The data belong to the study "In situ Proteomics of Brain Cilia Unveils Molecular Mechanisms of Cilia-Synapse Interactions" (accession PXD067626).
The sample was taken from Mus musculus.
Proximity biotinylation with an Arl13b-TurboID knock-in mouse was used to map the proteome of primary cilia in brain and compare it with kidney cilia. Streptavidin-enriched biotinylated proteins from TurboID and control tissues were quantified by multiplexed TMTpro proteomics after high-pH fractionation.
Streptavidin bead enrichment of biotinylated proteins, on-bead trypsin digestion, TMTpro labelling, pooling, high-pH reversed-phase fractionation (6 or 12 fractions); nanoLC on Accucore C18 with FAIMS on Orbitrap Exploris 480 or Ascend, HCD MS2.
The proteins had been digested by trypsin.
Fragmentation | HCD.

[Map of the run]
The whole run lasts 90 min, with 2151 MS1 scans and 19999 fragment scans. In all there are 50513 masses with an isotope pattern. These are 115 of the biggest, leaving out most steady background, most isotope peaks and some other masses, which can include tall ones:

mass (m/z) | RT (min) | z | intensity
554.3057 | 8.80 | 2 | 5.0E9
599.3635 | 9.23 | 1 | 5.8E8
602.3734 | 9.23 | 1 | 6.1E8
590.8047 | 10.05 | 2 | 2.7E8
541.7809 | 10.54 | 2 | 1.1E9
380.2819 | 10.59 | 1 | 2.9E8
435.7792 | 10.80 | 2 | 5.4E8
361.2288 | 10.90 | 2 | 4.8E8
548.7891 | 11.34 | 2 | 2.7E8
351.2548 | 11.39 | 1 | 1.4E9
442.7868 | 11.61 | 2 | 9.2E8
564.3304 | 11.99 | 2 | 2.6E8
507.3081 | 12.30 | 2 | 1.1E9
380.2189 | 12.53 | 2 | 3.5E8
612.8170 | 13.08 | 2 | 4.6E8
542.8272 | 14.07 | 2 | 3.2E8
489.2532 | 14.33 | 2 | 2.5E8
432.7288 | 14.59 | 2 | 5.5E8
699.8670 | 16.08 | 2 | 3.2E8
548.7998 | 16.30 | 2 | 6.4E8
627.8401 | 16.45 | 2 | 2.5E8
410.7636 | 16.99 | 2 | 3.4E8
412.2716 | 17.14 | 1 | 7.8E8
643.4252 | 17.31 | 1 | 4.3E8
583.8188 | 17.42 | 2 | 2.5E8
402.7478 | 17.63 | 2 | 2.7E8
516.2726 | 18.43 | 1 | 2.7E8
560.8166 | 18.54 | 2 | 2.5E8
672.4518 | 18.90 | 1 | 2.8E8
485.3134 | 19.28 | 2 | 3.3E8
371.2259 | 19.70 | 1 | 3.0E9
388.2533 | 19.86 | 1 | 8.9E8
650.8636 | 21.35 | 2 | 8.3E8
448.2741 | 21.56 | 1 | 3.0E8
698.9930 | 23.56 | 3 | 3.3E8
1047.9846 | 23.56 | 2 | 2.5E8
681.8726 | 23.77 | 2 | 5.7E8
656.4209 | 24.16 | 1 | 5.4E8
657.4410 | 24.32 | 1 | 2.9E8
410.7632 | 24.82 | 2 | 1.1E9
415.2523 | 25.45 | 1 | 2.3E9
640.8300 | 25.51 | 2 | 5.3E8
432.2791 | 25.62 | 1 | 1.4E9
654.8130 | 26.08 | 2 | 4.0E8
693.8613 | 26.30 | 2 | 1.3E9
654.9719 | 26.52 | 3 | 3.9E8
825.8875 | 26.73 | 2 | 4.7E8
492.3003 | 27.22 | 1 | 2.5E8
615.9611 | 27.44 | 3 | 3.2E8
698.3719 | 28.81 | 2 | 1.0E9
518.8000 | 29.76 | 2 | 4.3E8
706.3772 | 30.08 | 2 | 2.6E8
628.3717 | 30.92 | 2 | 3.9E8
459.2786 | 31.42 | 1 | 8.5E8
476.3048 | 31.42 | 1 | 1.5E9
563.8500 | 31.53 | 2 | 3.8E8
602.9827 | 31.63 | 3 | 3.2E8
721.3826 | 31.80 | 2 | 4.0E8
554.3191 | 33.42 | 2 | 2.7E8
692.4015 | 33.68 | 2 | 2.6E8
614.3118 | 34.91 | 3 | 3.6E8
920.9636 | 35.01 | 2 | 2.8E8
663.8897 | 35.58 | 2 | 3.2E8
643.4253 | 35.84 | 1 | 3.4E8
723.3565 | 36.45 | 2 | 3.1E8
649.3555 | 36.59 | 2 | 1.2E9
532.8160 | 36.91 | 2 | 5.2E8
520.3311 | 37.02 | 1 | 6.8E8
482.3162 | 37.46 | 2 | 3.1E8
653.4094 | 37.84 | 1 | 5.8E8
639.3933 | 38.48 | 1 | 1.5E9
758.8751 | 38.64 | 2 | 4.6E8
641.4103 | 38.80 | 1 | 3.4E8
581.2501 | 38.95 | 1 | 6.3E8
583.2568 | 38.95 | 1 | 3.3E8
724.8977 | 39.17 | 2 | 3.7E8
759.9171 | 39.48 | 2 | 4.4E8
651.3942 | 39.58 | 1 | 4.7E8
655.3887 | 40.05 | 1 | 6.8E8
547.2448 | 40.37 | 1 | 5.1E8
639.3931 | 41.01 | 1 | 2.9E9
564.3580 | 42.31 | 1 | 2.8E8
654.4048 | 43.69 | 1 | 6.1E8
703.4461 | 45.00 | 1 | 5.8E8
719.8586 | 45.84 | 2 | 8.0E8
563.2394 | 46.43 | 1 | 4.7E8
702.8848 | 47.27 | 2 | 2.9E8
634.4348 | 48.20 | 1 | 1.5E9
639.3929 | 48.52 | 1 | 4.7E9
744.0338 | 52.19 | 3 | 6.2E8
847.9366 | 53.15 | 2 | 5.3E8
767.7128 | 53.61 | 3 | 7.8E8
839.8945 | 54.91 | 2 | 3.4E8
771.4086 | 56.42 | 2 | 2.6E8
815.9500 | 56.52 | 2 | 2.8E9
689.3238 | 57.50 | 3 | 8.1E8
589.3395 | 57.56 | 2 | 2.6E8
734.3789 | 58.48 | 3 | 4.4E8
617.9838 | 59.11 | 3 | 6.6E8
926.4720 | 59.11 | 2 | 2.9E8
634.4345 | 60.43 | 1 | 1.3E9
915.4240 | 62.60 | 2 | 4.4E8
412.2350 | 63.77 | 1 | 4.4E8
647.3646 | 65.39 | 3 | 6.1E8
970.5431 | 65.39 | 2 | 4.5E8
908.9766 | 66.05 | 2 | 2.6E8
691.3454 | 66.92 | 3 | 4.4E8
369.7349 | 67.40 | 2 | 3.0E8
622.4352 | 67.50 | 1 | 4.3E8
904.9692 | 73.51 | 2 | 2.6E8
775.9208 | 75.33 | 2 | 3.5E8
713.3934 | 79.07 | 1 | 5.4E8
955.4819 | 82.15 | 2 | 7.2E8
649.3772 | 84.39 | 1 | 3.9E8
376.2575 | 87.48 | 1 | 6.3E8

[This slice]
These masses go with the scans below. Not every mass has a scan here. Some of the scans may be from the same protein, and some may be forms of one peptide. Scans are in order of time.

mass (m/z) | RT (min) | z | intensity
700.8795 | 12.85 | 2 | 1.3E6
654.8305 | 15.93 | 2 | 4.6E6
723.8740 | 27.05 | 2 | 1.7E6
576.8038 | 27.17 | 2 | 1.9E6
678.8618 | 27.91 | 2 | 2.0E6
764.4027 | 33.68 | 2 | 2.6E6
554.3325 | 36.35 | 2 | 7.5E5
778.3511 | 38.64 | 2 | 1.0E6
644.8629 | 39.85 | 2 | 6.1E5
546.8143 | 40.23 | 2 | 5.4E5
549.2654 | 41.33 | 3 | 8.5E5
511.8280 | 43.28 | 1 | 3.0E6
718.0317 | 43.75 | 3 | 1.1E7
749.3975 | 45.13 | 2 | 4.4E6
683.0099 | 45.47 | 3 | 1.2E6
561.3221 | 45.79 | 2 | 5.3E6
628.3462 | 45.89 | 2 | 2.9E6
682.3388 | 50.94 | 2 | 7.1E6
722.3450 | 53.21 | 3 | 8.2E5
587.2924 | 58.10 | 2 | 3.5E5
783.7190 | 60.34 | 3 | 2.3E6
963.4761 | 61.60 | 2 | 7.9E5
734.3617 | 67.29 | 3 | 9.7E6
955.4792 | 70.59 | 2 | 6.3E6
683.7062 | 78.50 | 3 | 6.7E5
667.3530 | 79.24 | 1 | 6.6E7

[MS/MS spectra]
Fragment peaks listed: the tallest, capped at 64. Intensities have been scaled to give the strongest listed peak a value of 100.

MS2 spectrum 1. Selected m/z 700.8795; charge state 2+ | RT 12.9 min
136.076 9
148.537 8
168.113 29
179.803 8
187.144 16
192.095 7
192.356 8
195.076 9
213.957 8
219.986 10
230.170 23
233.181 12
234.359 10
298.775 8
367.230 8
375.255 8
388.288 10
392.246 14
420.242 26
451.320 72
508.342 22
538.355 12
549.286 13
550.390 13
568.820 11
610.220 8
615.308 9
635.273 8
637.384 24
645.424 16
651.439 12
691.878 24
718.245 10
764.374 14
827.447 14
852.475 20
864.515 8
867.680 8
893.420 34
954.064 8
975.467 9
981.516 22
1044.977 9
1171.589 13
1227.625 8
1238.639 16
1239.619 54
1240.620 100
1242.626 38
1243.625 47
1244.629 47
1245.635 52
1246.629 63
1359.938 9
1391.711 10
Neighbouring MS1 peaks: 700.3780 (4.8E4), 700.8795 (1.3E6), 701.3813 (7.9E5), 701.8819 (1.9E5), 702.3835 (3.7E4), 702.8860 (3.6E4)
Annotation:
392.246	a1
420.242	b1
451.320	y1
508.342	y2
549.286	b2
637.384	y3
691.878	prec-H2O^2
764.374	b4
852.475	y5
893.420	b5
981.516	y6
Assignment: (tmtpro)-DESQEGK(tmtpro) (95%)
From: Succinate dehydrogenase [ubiquinone] iron-sulfur subunit, mitochondrial (Sdhb, Q9CQA3)

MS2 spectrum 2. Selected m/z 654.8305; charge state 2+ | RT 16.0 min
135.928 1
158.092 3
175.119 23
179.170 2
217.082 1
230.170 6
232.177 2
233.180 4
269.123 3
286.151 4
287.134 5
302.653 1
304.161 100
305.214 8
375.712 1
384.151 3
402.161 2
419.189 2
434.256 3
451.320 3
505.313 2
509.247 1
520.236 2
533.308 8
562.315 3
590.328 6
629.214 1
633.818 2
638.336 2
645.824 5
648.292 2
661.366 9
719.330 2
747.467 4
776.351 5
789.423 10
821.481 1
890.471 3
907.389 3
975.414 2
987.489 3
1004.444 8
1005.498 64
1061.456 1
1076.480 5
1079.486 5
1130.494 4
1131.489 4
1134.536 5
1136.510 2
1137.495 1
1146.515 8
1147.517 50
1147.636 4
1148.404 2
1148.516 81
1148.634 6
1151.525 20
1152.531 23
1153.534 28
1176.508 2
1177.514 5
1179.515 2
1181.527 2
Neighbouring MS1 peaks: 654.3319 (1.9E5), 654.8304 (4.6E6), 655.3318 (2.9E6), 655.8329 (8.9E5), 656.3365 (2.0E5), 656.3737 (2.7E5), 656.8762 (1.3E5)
Annotation:
158.092	y1-NH3
175.119	y1
217.082	int. TD
286.151	y2-H2O
287.134	y2-NH3
304.161	y2
305.214	tag ion
402.161	y3-NH3
419.189	y3
505.313	a2
520.236	y4
533.308	b2
590.328	b3
645.824	prec-H2O^2
648.292	y5
661.366	b4
719.330	y6
776.351	y7
789.423	b5
890.471	b6
907.389	y8
987.489	b7-H2O
1005.498	b7
1134.536	b8
Assignment: (tmtpro)-PMGAQTDER (99%)
From: WD repeat and FYVE domain-containing protein 3 (Wdfy3, Q6VNB8)

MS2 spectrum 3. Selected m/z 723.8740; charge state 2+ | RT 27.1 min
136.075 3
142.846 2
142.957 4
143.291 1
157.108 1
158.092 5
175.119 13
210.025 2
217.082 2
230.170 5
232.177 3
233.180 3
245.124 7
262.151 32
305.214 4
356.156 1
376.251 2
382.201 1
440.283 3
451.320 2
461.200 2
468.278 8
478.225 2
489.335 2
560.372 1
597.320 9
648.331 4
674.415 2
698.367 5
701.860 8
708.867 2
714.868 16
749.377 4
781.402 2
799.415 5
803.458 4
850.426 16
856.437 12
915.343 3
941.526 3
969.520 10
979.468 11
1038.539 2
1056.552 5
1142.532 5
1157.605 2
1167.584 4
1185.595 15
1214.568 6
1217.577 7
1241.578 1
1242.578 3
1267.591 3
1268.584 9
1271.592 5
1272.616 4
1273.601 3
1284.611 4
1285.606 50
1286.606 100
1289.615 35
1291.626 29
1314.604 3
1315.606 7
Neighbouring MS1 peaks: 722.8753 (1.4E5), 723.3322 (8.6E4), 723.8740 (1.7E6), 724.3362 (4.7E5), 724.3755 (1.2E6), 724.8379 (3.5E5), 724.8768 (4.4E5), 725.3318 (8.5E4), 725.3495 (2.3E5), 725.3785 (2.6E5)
Annotation:
136.075	Y immonium
157.108	y1-H2O
158.092	y1-NH3
175.119	y1
245.124	y2-NH3
262.151	y2
305.214	tag ion
440.283	a1
461.200	y4-NH3
468.278	b1
478.225	y4
597.320	b2
648.331	y6
698.367	b3
714.868	prec-H2O^2
749.377	y7
781.402	b4-H2O
799.415	b4
850.426	y8
856.437	b5
941.526	a6
969.520	b6
979.468	y9
1038.539	b7-H2O
1056.552	b7
1157.605	a8
1167.584	b8-H2O
1185.595	b8
1272.616	b9
Assignment: (tmtpro)-YETTGLSESR (99%)
From: Syntaxin-binding protein 2 (Stxbp2, Q64324)

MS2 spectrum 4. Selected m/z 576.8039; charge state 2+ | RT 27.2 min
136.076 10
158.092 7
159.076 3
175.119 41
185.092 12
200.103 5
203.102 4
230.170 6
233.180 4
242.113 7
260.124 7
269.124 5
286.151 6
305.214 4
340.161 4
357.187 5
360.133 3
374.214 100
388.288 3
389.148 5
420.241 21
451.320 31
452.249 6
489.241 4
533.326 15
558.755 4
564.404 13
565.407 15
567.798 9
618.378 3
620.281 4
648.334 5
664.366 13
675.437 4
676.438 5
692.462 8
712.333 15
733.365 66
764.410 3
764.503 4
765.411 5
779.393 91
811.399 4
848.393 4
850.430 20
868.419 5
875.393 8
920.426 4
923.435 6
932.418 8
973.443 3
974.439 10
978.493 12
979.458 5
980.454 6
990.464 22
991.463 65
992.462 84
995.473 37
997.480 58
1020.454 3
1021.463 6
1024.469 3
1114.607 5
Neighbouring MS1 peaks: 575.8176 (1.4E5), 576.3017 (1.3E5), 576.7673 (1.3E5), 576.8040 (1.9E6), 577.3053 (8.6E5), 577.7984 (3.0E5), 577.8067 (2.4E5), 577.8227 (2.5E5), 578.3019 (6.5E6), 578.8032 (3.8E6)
Annotation:
158.092	y1-NH3
175.119	y1
200.103	int. AQ
286.151	y2-NH3
305.214	tag ion
357.187	y3-NH3
374.214	y3
420.241	b1
489.241	y4
533.326	b2
567.798	prec-H2O^2
620.281	y5
664.366	b3
733.365	y6
779.393	b4
850.430	b5
978.493	b6
Assignment: (tmtpro)-DIMDAQR (99%)
From: Signal recognition particle receptor subunit alpha (Srpra, Q9DBG7)

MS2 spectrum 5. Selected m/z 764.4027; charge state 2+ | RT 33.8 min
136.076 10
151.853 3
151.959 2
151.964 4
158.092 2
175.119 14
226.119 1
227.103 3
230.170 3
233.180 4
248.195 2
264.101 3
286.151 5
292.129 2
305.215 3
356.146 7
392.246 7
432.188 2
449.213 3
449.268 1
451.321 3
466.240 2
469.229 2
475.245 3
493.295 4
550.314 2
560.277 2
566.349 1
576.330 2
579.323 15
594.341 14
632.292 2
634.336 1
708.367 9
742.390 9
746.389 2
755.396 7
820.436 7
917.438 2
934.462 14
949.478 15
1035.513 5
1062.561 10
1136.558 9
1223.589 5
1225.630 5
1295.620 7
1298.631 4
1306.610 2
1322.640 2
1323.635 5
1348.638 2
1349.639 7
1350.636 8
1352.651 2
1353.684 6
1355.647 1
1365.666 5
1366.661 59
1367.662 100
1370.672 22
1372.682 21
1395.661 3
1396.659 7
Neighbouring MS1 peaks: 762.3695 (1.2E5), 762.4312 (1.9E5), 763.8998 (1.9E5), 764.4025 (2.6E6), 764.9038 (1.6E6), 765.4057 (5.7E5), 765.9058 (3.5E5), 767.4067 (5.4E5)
Annotation:
136.076	Y immonium
158.092	y1-NH3
175.119	y1
286.151	y2-NH3
305.215	tag ion
356.146	int. PEE
392.246	b1
449.213	y3-NH3
466.240	y3
469.229	int. PEEL
493.295	b2
566.349	a3
576.330	b3-H2O
579.323	y4
594.341	b3
632.292	int. PEELY
708.367	y5
755.396	prec-H2O^2
820.436	b5
917.438	y7-NH3
934.462	y7
949.478	b6
1035.513	y8
1062.561	b7
1136.558	y9
1225.630	b8
1353.684	b9
Assignment: (tmtpro)-STTPEELYQR (99%)
From: Neuroblastoma amplified sequence (Nbas, E9Q411)

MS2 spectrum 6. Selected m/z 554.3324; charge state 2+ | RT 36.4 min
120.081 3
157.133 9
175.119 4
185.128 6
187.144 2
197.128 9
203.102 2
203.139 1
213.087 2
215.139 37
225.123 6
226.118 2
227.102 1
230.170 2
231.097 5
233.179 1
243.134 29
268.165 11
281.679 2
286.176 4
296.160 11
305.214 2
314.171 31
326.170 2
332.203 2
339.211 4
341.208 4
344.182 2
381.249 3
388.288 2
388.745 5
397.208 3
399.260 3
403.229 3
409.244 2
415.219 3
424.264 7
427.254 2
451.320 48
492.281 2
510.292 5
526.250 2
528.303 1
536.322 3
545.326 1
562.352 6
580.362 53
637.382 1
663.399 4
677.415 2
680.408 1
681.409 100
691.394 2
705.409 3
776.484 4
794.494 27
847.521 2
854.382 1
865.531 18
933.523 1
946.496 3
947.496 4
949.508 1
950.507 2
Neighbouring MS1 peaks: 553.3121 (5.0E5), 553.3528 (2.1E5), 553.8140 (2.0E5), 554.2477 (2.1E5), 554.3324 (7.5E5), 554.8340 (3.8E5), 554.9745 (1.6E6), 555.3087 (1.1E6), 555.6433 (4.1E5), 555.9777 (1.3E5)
Annotation:
157.133	int. LA-CO
185.128	int. LA
203.102	int. TE-CO
213.087	int. TE-H2O
215.139	a2
225.123	b2-H2O
231.097	int. TE
243.134	b2
286.176	a3
296.160	b3-H2O
305.214	tag ion
314.171	b3
326.170	int. LTE-H2O
344.182	int. LTE
388.745	y4-H2O^2
399.260	a4
409.244	b4-H2O
415.219	int. ALTE
424.264	y5-H2O^2
427.254	b4
451.320	y1
510.292	b5-H2O
528.303	b5
545.326	prec-H2O^2
562.352	y2-H2O
580.362	y2
663.399	y3-H2O
681.409	y3
776.484	y4-H2O
794.494	y4
847.521	y5-H2O
865.531	y5
Assignment: ELALTEK(tmtpro) (99%)
From: Protein-arginine deiminase type-2 (Padi2, Q08642)

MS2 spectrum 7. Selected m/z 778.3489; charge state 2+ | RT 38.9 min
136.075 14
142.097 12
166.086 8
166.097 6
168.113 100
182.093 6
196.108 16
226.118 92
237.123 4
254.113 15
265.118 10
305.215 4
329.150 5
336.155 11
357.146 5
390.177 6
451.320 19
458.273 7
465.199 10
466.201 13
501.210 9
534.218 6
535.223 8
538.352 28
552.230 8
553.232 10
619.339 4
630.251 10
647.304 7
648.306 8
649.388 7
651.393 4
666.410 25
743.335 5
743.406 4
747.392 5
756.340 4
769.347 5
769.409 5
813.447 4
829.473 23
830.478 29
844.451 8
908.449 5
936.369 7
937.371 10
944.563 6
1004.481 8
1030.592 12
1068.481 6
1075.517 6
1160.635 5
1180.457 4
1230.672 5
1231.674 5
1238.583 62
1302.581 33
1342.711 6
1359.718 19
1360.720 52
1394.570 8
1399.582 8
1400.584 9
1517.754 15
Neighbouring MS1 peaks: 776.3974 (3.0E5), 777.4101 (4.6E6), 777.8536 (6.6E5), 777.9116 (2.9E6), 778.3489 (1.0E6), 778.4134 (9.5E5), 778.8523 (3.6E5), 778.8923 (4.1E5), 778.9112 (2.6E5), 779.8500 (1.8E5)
Annotation: no ion series assigned
Assignment: unidentified

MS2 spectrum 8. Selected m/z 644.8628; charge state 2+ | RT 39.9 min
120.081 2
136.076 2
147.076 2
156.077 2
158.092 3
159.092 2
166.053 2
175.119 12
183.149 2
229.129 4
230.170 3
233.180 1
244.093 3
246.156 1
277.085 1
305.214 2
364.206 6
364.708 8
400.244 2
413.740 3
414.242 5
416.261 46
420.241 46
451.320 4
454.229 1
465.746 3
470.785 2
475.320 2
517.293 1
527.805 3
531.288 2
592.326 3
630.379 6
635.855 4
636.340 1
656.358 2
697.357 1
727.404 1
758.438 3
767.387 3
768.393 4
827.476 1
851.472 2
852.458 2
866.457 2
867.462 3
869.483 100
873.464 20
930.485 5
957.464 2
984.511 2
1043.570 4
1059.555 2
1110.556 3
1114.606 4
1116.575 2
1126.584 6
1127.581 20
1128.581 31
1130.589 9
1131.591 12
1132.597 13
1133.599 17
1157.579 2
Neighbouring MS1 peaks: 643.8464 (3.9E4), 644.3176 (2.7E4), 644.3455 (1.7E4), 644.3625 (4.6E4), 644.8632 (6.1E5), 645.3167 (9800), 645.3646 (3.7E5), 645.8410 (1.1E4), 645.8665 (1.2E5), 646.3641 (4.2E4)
Annotation:
158.092	y1-NH3
175.119	y1
229.129	y2-NH3
244.093	int. QD
246.156	y2
305.214	tag ion
416.261	y4
420.241	b1
454.229	int. PIQD
517.293	b2
531.288	y5
630.379	b3
635.855	prec-H2O^2
758.438	b4
851.472	y8-H2O
852.458	y8-NH3
869.483	y8
873.464	b5
930.485	b6
1043.570	b7
1114.606	b8
Assignment: (tmtpro)-DPIQDGLAR (99%)
From: Solute carrier family 25, member 53 (Slc25a53, A2AF28)

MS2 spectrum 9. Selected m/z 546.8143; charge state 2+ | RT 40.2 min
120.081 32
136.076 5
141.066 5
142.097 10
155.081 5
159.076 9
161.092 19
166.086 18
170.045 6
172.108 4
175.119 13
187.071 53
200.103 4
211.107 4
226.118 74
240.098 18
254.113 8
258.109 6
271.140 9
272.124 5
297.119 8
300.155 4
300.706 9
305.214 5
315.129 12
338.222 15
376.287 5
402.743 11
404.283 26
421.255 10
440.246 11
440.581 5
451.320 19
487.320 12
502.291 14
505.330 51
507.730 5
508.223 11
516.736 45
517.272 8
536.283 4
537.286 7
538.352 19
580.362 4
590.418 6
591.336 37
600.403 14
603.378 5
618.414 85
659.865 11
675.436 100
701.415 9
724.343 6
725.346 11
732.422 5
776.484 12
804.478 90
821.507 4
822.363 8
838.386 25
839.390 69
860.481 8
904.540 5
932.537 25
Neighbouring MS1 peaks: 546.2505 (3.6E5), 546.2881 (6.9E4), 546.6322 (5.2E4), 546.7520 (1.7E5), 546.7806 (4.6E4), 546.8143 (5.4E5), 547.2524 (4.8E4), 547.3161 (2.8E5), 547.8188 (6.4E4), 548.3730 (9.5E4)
Annotation:
161.092	y2
271.140	y3-H2O
272.124	y3-NH3
297.119	int. GEQ-H2O
300.155	int. LGE
305.214	tag ion
315.129	int. GEQ
376.287	a1
404.283	b1
487.320	b2-H2O
505.330	b2
590.418	a3
600.403	b3-H2O
618.414	b3
675.436	b4
776.484	a5
804.478	b5
904.540	a6
932.537	b6
Assignment: (tmtpro)-VTLGEQAA (99%)
From: HECT-type E3 ubiquitin transferase (Herc1, E9PZP8)

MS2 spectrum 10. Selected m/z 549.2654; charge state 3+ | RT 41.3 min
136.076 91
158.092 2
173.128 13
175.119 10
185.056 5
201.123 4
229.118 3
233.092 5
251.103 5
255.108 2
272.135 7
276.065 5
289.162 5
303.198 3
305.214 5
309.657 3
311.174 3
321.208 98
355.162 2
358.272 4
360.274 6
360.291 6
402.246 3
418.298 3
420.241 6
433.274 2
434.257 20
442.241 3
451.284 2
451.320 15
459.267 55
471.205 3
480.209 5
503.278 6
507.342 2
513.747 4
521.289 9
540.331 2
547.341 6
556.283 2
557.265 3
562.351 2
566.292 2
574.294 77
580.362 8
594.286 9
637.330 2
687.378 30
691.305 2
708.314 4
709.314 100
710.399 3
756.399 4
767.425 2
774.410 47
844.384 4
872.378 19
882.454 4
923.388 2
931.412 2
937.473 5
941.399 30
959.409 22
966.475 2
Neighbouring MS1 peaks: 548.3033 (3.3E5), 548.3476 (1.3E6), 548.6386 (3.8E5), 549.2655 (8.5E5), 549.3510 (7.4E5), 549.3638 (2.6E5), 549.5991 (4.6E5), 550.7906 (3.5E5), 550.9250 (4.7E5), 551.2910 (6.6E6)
Annotation:
136.076	Y immonium
158.092	y1-NH3
173.128	int. SI-CO
175.119	y1
201.123	int. SI
229.118	int. ID
233.092	int. YS-H2O
251.103	int. YS
272.135	y2-NH3
276.065	int. C(cam)D
289.162	y2
305.214	tag ion
402.246	y3
434.257	b1
442.241	y4-NH3
459.267	y4
556.283	y5-H2O
557.265	y5-NH3
566.292	a2
574.294	y5
594.286	b2
687.378	y6
691.305	b3-H2O
709.314	b3
756.399	y7-H2O
774.410	y7
844.384	a4
872.378	b4
931.412	a5
937.473	y8
941.399	b5-H2O
959.409	b5
Assignment: (tmtpro)-EC(cam)DYSIDGINR (99%)
From: Talin-2 (Tln2, Q71LX4)

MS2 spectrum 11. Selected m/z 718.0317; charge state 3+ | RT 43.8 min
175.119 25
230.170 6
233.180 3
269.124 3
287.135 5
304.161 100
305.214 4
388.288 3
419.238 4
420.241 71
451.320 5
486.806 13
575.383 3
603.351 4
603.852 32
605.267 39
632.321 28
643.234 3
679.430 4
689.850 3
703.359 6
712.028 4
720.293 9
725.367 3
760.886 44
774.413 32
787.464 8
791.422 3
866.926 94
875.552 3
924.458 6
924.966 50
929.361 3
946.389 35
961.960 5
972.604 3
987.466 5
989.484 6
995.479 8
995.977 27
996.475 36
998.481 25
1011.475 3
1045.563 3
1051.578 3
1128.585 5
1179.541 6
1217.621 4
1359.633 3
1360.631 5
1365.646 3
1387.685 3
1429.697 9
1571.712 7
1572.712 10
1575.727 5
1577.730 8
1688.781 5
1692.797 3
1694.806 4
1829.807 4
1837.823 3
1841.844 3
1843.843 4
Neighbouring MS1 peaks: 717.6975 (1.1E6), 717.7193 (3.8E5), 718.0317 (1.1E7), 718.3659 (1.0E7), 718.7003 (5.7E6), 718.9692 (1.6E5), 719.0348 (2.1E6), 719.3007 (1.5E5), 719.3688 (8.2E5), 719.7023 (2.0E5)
Annotation:
175.119	y1
287.135	y2-NH3
304.161	y2
305.214	tag ion
420.241	b1
575.383	int. AAK(tmtpro)
603.852	b6^2
605.267	y4
632.321	b3
643.234	int. PEDWD
689.850	y8^2
703.359	b4
712.028	prec-H2O^3
720.293	y5
725.367	y9^2
760.886	y10^2
774.413	b9^2
787.464	int. PDAAK(tmtpro)
866.926	y12^2
924.966	b11^2
929.361	y7-NH3
946.389	y7
989.484	b12^2
Assignment: (tmtpro)-DPDAAK(tmtpro)PEDWDER (99%)
From: Calreticulin (Calr, P14211)

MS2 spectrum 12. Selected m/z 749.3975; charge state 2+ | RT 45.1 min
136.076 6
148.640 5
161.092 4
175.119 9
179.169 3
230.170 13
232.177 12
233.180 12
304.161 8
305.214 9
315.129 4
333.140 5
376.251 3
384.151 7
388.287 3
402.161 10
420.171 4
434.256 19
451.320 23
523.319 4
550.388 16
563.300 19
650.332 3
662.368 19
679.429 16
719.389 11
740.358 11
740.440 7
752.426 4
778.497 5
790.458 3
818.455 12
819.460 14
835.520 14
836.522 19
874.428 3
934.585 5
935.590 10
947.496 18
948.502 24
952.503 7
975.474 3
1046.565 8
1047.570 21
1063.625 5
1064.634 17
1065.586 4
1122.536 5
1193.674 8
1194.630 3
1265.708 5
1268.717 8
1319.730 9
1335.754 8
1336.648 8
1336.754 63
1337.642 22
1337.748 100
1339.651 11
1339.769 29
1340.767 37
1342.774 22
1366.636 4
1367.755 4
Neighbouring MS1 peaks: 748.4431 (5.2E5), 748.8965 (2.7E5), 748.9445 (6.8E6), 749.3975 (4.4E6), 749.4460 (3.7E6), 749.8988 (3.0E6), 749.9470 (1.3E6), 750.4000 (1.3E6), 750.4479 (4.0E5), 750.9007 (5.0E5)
Annotation:
175.119	y1
304.161	y2
305.214	tag ion
376.251	b1
523.319	b2
752.426	b4
874.428	y7
952.503	b6
975.474	y8
1047.570	b7-H2O
1065.586	b7
1122.536	y9
1194.630	b8
Assignment: (tmtpro)-AFTQAELEER (90%)
From: Switch-associated protein 70 (Swap70, Q6A028)

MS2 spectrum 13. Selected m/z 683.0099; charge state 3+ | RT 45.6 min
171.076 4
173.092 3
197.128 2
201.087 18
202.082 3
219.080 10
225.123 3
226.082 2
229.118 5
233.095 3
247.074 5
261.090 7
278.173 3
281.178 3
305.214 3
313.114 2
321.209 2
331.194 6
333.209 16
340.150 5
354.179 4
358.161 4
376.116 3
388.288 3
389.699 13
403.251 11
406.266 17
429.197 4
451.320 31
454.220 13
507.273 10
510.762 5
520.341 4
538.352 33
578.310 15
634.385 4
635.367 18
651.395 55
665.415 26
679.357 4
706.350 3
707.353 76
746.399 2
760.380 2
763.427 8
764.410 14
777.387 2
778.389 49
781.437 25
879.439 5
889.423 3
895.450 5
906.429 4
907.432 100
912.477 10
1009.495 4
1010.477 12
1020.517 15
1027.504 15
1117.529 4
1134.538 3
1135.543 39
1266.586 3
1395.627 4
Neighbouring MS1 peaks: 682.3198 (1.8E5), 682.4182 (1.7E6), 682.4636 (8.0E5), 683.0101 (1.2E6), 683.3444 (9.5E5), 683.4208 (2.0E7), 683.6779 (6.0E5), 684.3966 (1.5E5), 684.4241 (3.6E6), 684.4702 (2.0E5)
Annotation:
173.092	int. AE-CO
201.087	int. AE
202.082	int. NS
219.080	int. DM-CO
229.118	int. ID
233.095	int. ME-CO
247.074	int. DM
261.090	int. ME
305.214	tag ion
340.150	int. EID-H2O
358.161	int. EID
376.116	int. DME
429.197	int. AEID
451.320	y1
507.273	b2
520.341	y2-H2O
538.352	y2
578.310	b3
634.385	y3-H2O
635.367	y3-NH3
679.357	a4
707.353	b4
760.380	b5-H2O
763.427	y4-H2O
764.410	y4-NH3
778.389	b5
781.437	y4
879.439	a6
889.423	b6-H2O
895.450	y5-NH3
907.432	b6
912.477	y5
1009.495	y6-H2O
1010.477	y6-NH3
1020.517	b7
1027.504	y6
1117.529	b8-H2O
1135.543	b8
1266.586	b9
1395.627	b10
Assignment: (tmtpro)-SDAEAEIDMENSK(tmtpro) (99%)
From: Talin-2 (Tln2, Q71LX4)

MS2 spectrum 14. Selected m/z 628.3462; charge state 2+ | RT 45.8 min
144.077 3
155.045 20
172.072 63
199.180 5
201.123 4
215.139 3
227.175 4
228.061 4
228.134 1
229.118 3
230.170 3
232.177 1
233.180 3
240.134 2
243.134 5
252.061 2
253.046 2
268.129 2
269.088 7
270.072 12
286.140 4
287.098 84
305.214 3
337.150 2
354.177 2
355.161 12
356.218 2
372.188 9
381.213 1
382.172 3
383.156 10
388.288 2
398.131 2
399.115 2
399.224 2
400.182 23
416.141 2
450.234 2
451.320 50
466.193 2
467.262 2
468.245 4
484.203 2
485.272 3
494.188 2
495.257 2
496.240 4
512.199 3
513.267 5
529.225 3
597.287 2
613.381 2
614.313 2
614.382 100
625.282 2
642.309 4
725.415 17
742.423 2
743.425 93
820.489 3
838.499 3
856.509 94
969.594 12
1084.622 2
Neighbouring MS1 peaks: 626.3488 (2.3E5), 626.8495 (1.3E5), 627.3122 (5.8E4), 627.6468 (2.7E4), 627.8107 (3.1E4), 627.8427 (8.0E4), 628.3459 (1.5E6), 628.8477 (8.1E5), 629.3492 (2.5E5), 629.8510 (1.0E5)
Annotation:
144.077	a2
155.045	b2-NH3
172.072	b2
199.180	int. IL-CO
201.123	int. DI-CO
215.139	int. LE-CO
227.175	int. IL
229.118	int. DI
243.134	int. LE
269.088	b3-H2O
270.072	b3-NH3
286.140	int. GDI
287.098	b3
305.214	tag ion
356.218	int. ILE
372.188	a4
382.172	b4-H2O
383.156	b4-NH3
399.224	int. GDIL
400.182	b4
451.320	y1
485.272	a5
495.257	b5-H2O
496.240	b5-NH3
513.267	b5
614.313	a6
614.382	y2
625.282	b6-NH3
642.309	b6
725.415	y3-H2O
743.425	y3
838.499	y4-H2O
856.509	y4
969.594	y5
1084.622	y6
Assignment: NGDILEYK(tmtpro) (99%)
From: Talin-2 (Tln2, Q71LX4)

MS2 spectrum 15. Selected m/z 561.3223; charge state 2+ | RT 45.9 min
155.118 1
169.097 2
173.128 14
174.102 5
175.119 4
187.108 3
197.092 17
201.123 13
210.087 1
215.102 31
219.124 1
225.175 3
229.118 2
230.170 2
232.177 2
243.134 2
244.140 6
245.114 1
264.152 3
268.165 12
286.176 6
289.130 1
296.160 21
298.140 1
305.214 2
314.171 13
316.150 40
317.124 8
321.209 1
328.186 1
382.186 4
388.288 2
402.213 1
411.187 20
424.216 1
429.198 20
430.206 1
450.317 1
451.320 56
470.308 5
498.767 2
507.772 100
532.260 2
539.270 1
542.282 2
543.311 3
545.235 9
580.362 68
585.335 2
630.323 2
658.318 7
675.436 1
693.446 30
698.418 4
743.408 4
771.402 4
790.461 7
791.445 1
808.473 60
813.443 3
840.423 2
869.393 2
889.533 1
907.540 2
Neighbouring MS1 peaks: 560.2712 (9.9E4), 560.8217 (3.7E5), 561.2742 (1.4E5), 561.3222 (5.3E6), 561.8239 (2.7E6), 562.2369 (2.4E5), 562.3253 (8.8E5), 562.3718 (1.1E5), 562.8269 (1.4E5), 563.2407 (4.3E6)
Annotation:
173.128	int. TV-CO
187.108	a2
197.092	b2-H2O
201.123	int. TV
215.102	b2
229.118	int. DL
243.134	int. LE
286.176	a3
296.160	b3-H2O
298.140	int. TVD-H2O
305.214	tag ion
314.171	b3
316.150	int. TVD
328.186	int. VDL
411.187	b4-H2O
429.198	b4
451.320	y1
542.282	b5
580.362	y2
675.436	y3-H2O
693.446	y3
790.461	y4-H2O
791.445	y4-NH3
808.473	y4
889.533	y5-H2O
907.540	y5
Assignment: (ac)-ATVDLEK(tmtpro) (99%)
From: ATP-dependent 6-phosphofructokinase, liver type (Pfkl, P12382)

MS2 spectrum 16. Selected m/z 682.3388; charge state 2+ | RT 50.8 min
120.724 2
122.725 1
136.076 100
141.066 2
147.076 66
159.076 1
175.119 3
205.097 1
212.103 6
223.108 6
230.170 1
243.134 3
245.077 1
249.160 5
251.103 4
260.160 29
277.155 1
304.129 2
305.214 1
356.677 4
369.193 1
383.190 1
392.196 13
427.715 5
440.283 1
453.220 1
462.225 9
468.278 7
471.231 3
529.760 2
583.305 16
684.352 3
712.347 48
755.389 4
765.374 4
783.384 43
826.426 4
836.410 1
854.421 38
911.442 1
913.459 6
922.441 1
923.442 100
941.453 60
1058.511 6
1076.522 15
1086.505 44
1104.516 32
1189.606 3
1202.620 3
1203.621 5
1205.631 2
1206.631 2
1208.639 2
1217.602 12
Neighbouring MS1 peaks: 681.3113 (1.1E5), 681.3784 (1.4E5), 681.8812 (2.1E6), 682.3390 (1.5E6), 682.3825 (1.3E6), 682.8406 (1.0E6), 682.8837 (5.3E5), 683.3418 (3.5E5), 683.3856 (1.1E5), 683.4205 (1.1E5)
Annotation:
136.076	Y immonium
141.066	int. AS-H2O
147.076	y1
159.076	int. AS
223.108	int. SY-CO
243.134	y2-NH3
245.077	int. DE
249.160	int. YI-CO
251.103	int. SY
260.160	y2
277.155	int. YI
305.214	tag ion
440.283	a1
468.278	b1
583.305	b2
684.352	a3
712.347	b3
755.389	a4
765.374	b4-H2O
783.384	b4
826.426	a5
836.410	b5-H2O
854.421	b5
913.459	a6
923.442	b6-H2O
941.453	b6
1076.522	a7
1086.505	b7-H2O
1104.516	b7
1189.606	a8
1217.602	b8
Assignment: (tmtpro)-YDEAASYIQ (99%)
From: Guanine nucleotide-binding protein G(i) subunit alpha-2 (Gnai2, P08752)

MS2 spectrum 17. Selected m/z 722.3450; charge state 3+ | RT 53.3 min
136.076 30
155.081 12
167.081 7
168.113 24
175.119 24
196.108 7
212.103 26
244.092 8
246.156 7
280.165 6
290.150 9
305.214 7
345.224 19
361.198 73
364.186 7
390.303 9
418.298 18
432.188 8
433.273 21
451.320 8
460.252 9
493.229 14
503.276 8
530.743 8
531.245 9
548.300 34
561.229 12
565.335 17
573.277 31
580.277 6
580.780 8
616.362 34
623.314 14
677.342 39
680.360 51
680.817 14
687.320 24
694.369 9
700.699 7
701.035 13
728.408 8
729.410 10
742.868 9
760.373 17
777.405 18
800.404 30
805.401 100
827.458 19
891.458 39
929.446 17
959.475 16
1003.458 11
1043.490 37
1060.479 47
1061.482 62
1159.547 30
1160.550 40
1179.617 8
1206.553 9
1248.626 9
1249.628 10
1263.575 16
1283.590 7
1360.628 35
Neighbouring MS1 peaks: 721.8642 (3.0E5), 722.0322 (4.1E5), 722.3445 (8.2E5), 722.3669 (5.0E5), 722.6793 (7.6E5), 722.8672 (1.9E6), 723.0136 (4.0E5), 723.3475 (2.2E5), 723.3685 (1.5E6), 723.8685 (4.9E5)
Annotation:
136.076	Y immonium
155.081	int. PG
175.119	y1
212.103	int. NP
244.092	int. NE
305.214	tag ion
361.198	y2
432.188	int. PGYN
433.273	b1
548.300	b2
561.229	int. PGYNE
573.277	y4
677.342	b3
680.817	y11^2
687.320	y5
777.405	a4
800.404	y6
805.401	b4
929.446	y7
959.475	b6
1043.490	y8
1206.553	y9
1263.575	y10
1360.628	y11
Assignment: (tmtpro)-QDEQPGYNELNPDWR (99%)
From: Neuroblastoma amplified sequence (Nbas, E9Q411)
Another precursor seems to contribute: (tmtpro)-IM(ox)DPNIVGNEHYDVAR (3+), giving y2 246.156, y3 345.224, y4 460.252, b2 565.335, y5 623.314, b3 680.360, y6 760.373, b5 891.458, y8 1003.458, y9 1060.479, y10 1159.547

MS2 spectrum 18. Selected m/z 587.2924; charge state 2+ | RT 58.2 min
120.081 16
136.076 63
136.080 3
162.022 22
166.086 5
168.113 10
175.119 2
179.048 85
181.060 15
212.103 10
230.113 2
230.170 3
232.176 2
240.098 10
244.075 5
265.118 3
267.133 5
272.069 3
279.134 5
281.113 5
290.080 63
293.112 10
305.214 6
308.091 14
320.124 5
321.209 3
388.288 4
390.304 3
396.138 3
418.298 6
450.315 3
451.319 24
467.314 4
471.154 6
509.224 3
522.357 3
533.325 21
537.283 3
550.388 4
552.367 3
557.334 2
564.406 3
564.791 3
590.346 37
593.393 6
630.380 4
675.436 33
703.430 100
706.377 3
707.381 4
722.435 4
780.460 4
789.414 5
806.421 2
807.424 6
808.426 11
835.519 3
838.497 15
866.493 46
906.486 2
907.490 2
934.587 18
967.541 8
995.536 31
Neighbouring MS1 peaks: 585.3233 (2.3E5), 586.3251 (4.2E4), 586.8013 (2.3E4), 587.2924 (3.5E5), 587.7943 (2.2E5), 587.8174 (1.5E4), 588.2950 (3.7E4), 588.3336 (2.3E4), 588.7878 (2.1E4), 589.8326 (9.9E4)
Annotation:
136.076	Y immonium
179.048	y1
265.118	int. YE-CO
290.080	y2-H2O
293.112	int. YE
305.214	tag ion
308.091	y2
390.304	a1
418.298	b1
471.154	y3
533.325	b2
590.346	b3
675.436	a4
703.430	b4
838.497	a5
866.493	b5
967.541	a6
995.536	b6
Assignment: (tmtpro)-LDGLYEC(cam) (99%)
From: Succinate dehydrogenase [ubiquinone] iron-sulfur subunit, mitochondrial (Sdhb, Q9CQA3)

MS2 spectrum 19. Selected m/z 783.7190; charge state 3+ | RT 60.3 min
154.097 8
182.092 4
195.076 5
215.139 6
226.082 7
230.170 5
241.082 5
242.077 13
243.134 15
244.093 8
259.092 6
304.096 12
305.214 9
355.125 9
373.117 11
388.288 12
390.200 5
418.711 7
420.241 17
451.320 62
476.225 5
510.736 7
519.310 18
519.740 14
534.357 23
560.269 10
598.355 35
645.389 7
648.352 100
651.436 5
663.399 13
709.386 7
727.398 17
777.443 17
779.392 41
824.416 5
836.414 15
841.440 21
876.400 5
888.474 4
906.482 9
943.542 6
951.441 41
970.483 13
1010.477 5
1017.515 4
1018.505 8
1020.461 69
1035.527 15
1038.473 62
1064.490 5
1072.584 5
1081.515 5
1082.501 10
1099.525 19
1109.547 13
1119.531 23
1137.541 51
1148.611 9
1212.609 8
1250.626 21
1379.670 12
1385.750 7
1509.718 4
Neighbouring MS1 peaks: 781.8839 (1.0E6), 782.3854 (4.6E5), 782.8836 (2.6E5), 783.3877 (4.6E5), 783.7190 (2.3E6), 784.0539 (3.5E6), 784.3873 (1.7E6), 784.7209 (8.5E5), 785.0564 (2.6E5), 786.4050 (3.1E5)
Annotation:
215.139	int. IE-CO
226.082	int. EN-H2O
241.082	int. EE-H2O
243.134	int. IE
244.093	int. EN
259.092	int. EE
304.096	int. MGN(deam)
305.214	tag ion
420.241	b1
451.320	y1
519.310	b2
534.357	y2-CH4SO
598.355	y2
648.352	b3
663.399	y3-CH4SO
709.386	y3-H2O
727.398	y3
777.443	y4-CH4SO
779.392	b4
824.416	y4-NH3
836.414	b5
841.440	y4
906.482	y5-CH4SO
951.441	b6
970.483	y5
1010.477	a7
1020.461	b7-H2O
1035.527	y6-CH4SO
1038.473	b7
1081.515	y6-H2O
1082.501	y6-NH3
1099.525	y6
1109.547	a8
1119.531	b8-H2O
1137.541	b8
1148.611	y7-CH4SO
1212.609	y7
1250.626	b9
1379.670	b10
Assignment: (tmtpro)-DVEMGN(deam)SVIEENEM(ox)K(tmtpro) (99%)
From: Excitatory amino acid transporter 1 (Slc1a3, P56564)

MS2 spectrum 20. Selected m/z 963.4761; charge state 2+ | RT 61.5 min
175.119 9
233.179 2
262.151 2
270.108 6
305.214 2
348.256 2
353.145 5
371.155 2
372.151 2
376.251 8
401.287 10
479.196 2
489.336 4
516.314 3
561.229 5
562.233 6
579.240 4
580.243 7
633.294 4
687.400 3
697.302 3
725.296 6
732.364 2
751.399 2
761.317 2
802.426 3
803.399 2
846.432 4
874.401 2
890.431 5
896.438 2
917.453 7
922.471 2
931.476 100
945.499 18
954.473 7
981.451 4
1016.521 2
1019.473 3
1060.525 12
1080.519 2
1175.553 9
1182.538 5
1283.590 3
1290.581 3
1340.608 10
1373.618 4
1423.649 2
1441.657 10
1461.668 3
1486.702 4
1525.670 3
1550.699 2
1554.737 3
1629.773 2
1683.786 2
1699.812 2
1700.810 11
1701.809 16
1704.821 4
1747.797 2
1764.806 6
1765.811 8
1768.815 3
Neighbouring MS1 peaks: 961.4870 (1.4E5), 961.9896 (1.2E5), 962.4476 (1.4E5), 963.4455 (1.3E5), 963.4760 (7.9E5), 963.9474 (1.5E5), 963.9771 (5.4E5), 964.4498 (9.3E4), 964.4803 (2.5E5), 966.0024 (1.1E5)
Annotation:
175.119	y1
305.214	tag ion
348.256	a1
376.251	b1
401.287	y3
489.336	b2
516.314	y4
687.400	b4-CH4SO
751.399	b4
802.426	b5-CH4SO
846.432	y8
917.453	b6-CH4SO
931.476	prec-CH4SO^2
945.499	y9
954.473	prec-H2O^2
981.451	b6
1016.521	b7-CH4SO
1060.525	y10
1080.519	b7
1175.553	y11
1290.581	y12
1373.618	y13-CH4SO
1461.668	b12-CH4SO
1486.702	y14-CH4SO
1525.670	b12
1550.699	y14
Assignment: (tmtpro)-ALM(ox)DDDVGSGEDLLR (99%)
From: Talin-2 (Tln2, Q71LX4)

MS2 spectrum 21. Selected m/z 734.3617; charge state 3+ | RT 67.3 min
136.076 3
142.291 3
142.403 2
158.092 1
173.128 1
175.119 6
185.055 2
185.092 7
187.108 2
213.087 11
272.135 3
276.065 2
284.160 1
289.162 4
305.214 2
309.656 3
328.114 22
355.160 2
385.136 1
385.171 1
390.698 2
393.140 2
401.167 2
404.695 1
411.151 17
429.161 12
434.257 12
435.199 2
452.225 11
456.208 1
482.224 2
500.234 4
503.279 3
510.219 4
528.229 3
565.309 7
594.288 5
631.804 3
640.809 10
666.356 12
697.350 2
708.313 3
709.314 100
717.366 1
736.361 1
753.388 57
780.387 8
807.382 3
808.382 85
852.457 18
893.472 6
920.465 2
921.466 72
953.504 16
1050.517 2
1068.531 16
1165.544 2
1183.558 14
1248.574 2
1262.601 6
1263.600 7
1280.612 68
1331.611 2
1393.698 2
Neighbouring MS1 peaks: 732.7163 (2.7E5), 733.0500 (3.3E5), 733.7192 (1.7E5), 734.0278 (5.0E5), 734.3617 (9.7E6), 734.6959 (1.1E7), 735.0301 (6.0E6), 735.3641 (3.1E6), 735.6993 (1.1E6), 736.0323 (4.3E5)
Annotation:
136.076	Y immonium
158.092	y1-NH3
175.119	y1
185.092	int. PD-CO
187.108	int. VS
213.087	int. PD
272.135	y2-NH3
276.065	int. C(cam)D
289.162	y2
305.214	tag ion
328.114	int. PDD
429.161	int. PDDT
434.257	b1
435.199	y3-NH3
452.225	y3
528.229	int. PDDTV
565.309	y4
594.288	b2
631.804	y11-H2O^2
640.809	y11^2
666.356	y5
697.350	y12^2
709.314	b3
736.361	y6-NH3
753.388	y6
780.387	a4
808.382	b4
852.457	y7
893.472	a5
921.466	b5
953.504	y8
1050.517	y9-H2O
1068.531	y9
1165.544	y10-H2O
1183.558	y10
1248.574	b8
1262.601	y11-H2O
1263.600	y11-H2O+i
1280.612	y11
1331.611	b9-H2O
1393.698	y12
Assignment: (tmtpro)-EC(cam)DVLPDDTVSTLYNR (99%)
From: Cytosolic 10-formyltetrahydrofolate dehydrogenase (Aldh1l1, Q8R0Y6)

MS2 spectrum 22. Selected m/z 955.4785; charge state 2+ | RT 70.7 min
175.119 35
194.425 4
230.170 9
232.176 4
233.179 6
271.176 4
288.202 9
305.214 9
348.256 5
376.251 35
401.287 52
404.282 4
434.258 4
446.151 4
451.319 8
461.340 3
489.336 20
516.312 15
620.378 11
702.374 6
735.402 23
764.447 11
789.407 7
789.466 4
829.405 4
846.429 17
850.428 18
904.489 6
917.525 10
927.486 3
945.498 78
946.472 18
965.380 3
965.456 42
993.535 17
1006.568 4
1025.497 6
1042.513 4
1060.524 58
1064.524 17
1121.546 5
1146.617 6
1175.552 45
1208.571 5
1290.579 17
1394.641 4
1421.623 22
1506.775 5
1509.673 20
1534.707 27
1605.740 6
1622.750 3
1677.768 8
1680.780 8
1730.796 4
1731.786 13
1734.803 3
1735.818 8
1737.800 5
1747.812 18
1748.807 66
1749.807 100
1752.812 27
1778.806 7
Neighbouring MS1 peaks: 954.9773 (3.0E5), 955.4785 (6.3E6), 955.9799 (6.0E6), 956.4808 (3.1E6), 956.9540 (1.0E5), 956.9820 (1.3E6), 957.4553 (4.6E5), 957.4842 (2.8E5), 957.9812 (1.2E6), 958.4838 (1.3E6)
Compared with scan 20, this peptide measures about 16.00 Da lighter. Shared peaks include that scan's y1, y3, y4, y8, y9, y10, y11 and y12. Shifted by that mass: that scan's b4 to 735.402, b6 to 965.456, b7 to 1064.524, b12 to 1509.673, y14 to 1534.707.
Annotation:
175.119	y1
271.176	y2-NH3
288.202	y2
305.214	tag ion
348.256	a1
376.251	b1
401.287	y3
461.340	a2
489.336	b2
516.312	y4
620.378	b3
702.374	y6
735.402	b4
789.407	y7
829.405	y8-NH3
846.429	y8
850.428	b5
927.486	y9-H2O
945.498	y9
946.472	prec-H2O^2
965.456	b6
1042.513	y10-H2O
1060.524	y10
1064.524	b7
1121.546	b8
1175.552	y11
1208.571	b9
1290.579	y12
1394.641	b11
1421.623	y13
1509.673	b12
1534.707	y14
1622.750	b13
Assignment: (tmtpro)-ALMDDDVGSGEDLLR (99%)
From: Talin-2 (Tln2, Q71LX4)

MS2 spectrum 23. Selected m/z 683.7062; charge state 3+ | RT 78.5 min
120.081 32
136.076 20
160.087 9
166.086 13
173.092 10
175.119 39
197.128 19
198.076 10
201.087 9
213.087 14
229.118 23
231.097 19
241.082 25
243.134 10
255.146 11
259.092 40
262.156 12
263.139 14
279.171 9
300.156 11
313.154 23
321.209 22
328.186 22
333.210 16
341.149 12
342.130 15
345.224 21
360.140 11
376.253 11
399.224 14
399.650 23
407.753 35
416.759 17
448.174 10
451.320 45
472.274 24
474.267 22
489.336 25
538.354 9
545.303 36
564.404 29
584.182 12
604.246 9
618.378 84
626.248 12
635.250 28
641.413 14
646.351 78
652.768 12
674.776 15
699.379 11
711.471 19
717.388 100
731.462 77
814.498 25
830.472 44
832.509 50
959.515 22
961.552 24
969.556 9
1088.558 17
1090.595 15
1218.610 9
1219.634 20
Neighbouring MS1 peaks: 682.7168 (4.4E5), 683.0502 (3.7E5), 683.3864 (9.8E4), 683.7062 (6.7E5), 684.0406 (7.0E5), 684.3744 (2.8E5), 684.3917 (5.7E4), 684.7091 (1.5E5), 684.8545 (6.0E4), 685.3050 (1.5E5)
Annotation:
173.092	int. AT
175.119	y1
201.087	int. AE
213.087	int. TE-H2O
231.097	int. TE
241.082	int. EE-H2O
243.134	int. LE
259.092	int. EE
300.156	int. EAV
342.130	int. TEE-H2O
345.224	y3
360.140	int. TEE
376.253	b1
474.267	y4
489.336	b2
545.303	y5
618.378	b3
646.351	y6
699.379	y7-H2O
717.388	y7
731.462	b4
814.498	b5-H2O
830.472	y8
832.509	b5
959.515	y9
961.552	b6
1088.558	y10
1090.595	b7
1219.634	b8
Assignment: (tmtpro)-ALELTEEELATAEAVR (99%)
From: Cytosolic 10-formyltetrahydrofolate dehydrogenase (Aldh1l1, Q8R0Y6)

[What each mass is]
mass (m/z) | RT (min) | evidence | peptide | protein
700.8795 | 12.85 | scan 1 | (tmtpro)-DESQEGK(tmtpro) | Sdhb
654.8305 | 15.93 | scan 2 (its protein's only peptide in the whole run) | (tmtpro)-PMGAQTDER | Wdfy3 (rests on one peptide)
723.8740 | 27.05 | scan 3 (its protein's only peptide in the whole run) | (tmtpro)-YETTGLSESR | Stxbp2 (rests on one peptide)
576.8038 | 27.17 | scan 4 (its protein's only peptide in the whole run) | (tmtpro)-DIMDAQR | Srpra (rests on one peptide)
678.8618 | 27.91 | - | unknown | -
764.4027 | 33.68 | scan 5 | (tmtpro)-STTPEELYQR | Nbas
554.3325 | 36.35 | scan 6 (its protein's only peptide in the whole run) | ELALTEK(tmtpro) | Padi2 (rests on one peptide)
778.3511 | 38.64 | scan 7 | unknown | -
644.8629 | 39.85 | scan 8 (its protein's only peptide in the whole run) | (tmtpro)-DPIQDGLAR | Slc25a53 (rests on one peptide)
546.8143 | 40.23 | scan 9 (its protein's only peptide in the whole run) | (tmtpro)-VTLGEQAA | Herc1 (rests on one peptide)
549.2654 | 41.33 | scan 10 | (tmtpro)-EC(cam)DYSIDGINR | Tln2
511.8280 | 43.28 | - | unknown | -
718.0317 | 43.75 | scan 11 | (tmtpro)-DPDAAK(tmtpro)PEDWDER | Calr
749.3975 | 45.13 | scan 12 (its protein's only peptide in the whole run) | (tmtpro)-AFTQAELEER | Swap70 (rests on one peptide)
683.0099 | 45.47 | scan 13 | (tmtpro)-SDAEAEIDMENSK(tmtpro) | Tln2
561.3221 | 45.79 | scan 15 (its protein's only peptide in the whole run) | (ac)-ATVDLEK(tmtpro) | Pfkl (rests on one peptide)
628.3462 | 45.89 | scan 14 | NGDILEYK(tmtpro) | Tln2
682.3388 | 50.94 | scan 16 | (tmtpro)-YDEAASYIQ | Gnai2
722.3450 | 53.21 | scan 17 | (tmtpro)-QDEQPGYNELNPDWR | Nbas
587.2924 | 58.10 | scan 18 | (tmtpro)-LDGLYEC(cam) | Sdhb
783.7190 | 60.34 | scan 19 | (tmtpro)-DVEMGN(deam)SVIEENEM(ox)K(tmtpro) | Slc1a3
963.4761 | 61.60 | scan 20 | (tmtpro)-ALM(ox)DDDVGSGEDLLR | Tln2
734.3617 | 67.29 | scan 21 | (tmtpro)-EC(cam)DVLPDDTVSTLYNR | Aldh1l1
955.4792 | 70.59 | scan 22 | (tmtpro)-ALMDDDVGSGEDLLR | Tln2
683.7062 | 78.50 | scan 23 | (tmtpro)-ALELTEEELATAEAVR | Aldh1l1
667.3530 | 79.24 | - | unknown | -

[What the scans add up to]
- Scans 1 and 18: 2 peptides of Succinate dehydrogenase [ubiquinone] iron-sulfur subunit, mitochondrial (Sdhb, Q9CQA3). These scans cover residues 163-169 and 182-188 of its 282 residues.
- Scans 5 and 17: 2 peptides of Neuroblastoma amplified sequence (Nbas, E9Q411). These scans cover residues 357-371 and 522-531 of its 2356 residues.
- Scans 10, 13, 14, 20 and 22: 4 peptides of Talin-2 (Tln2, Q71LX4). These scans cover residues 77-84, 600-614, 846-858 and 1663-1673 of its 2375 residues.
- Scans 21 and 23: 2 peptides of Cytosolic 10-formyltetrahydrofolate dehydrogenase (Aldh1l1, Q8R0Y6). These scans cover residues 151-166 and 313-328 of its 902 residues.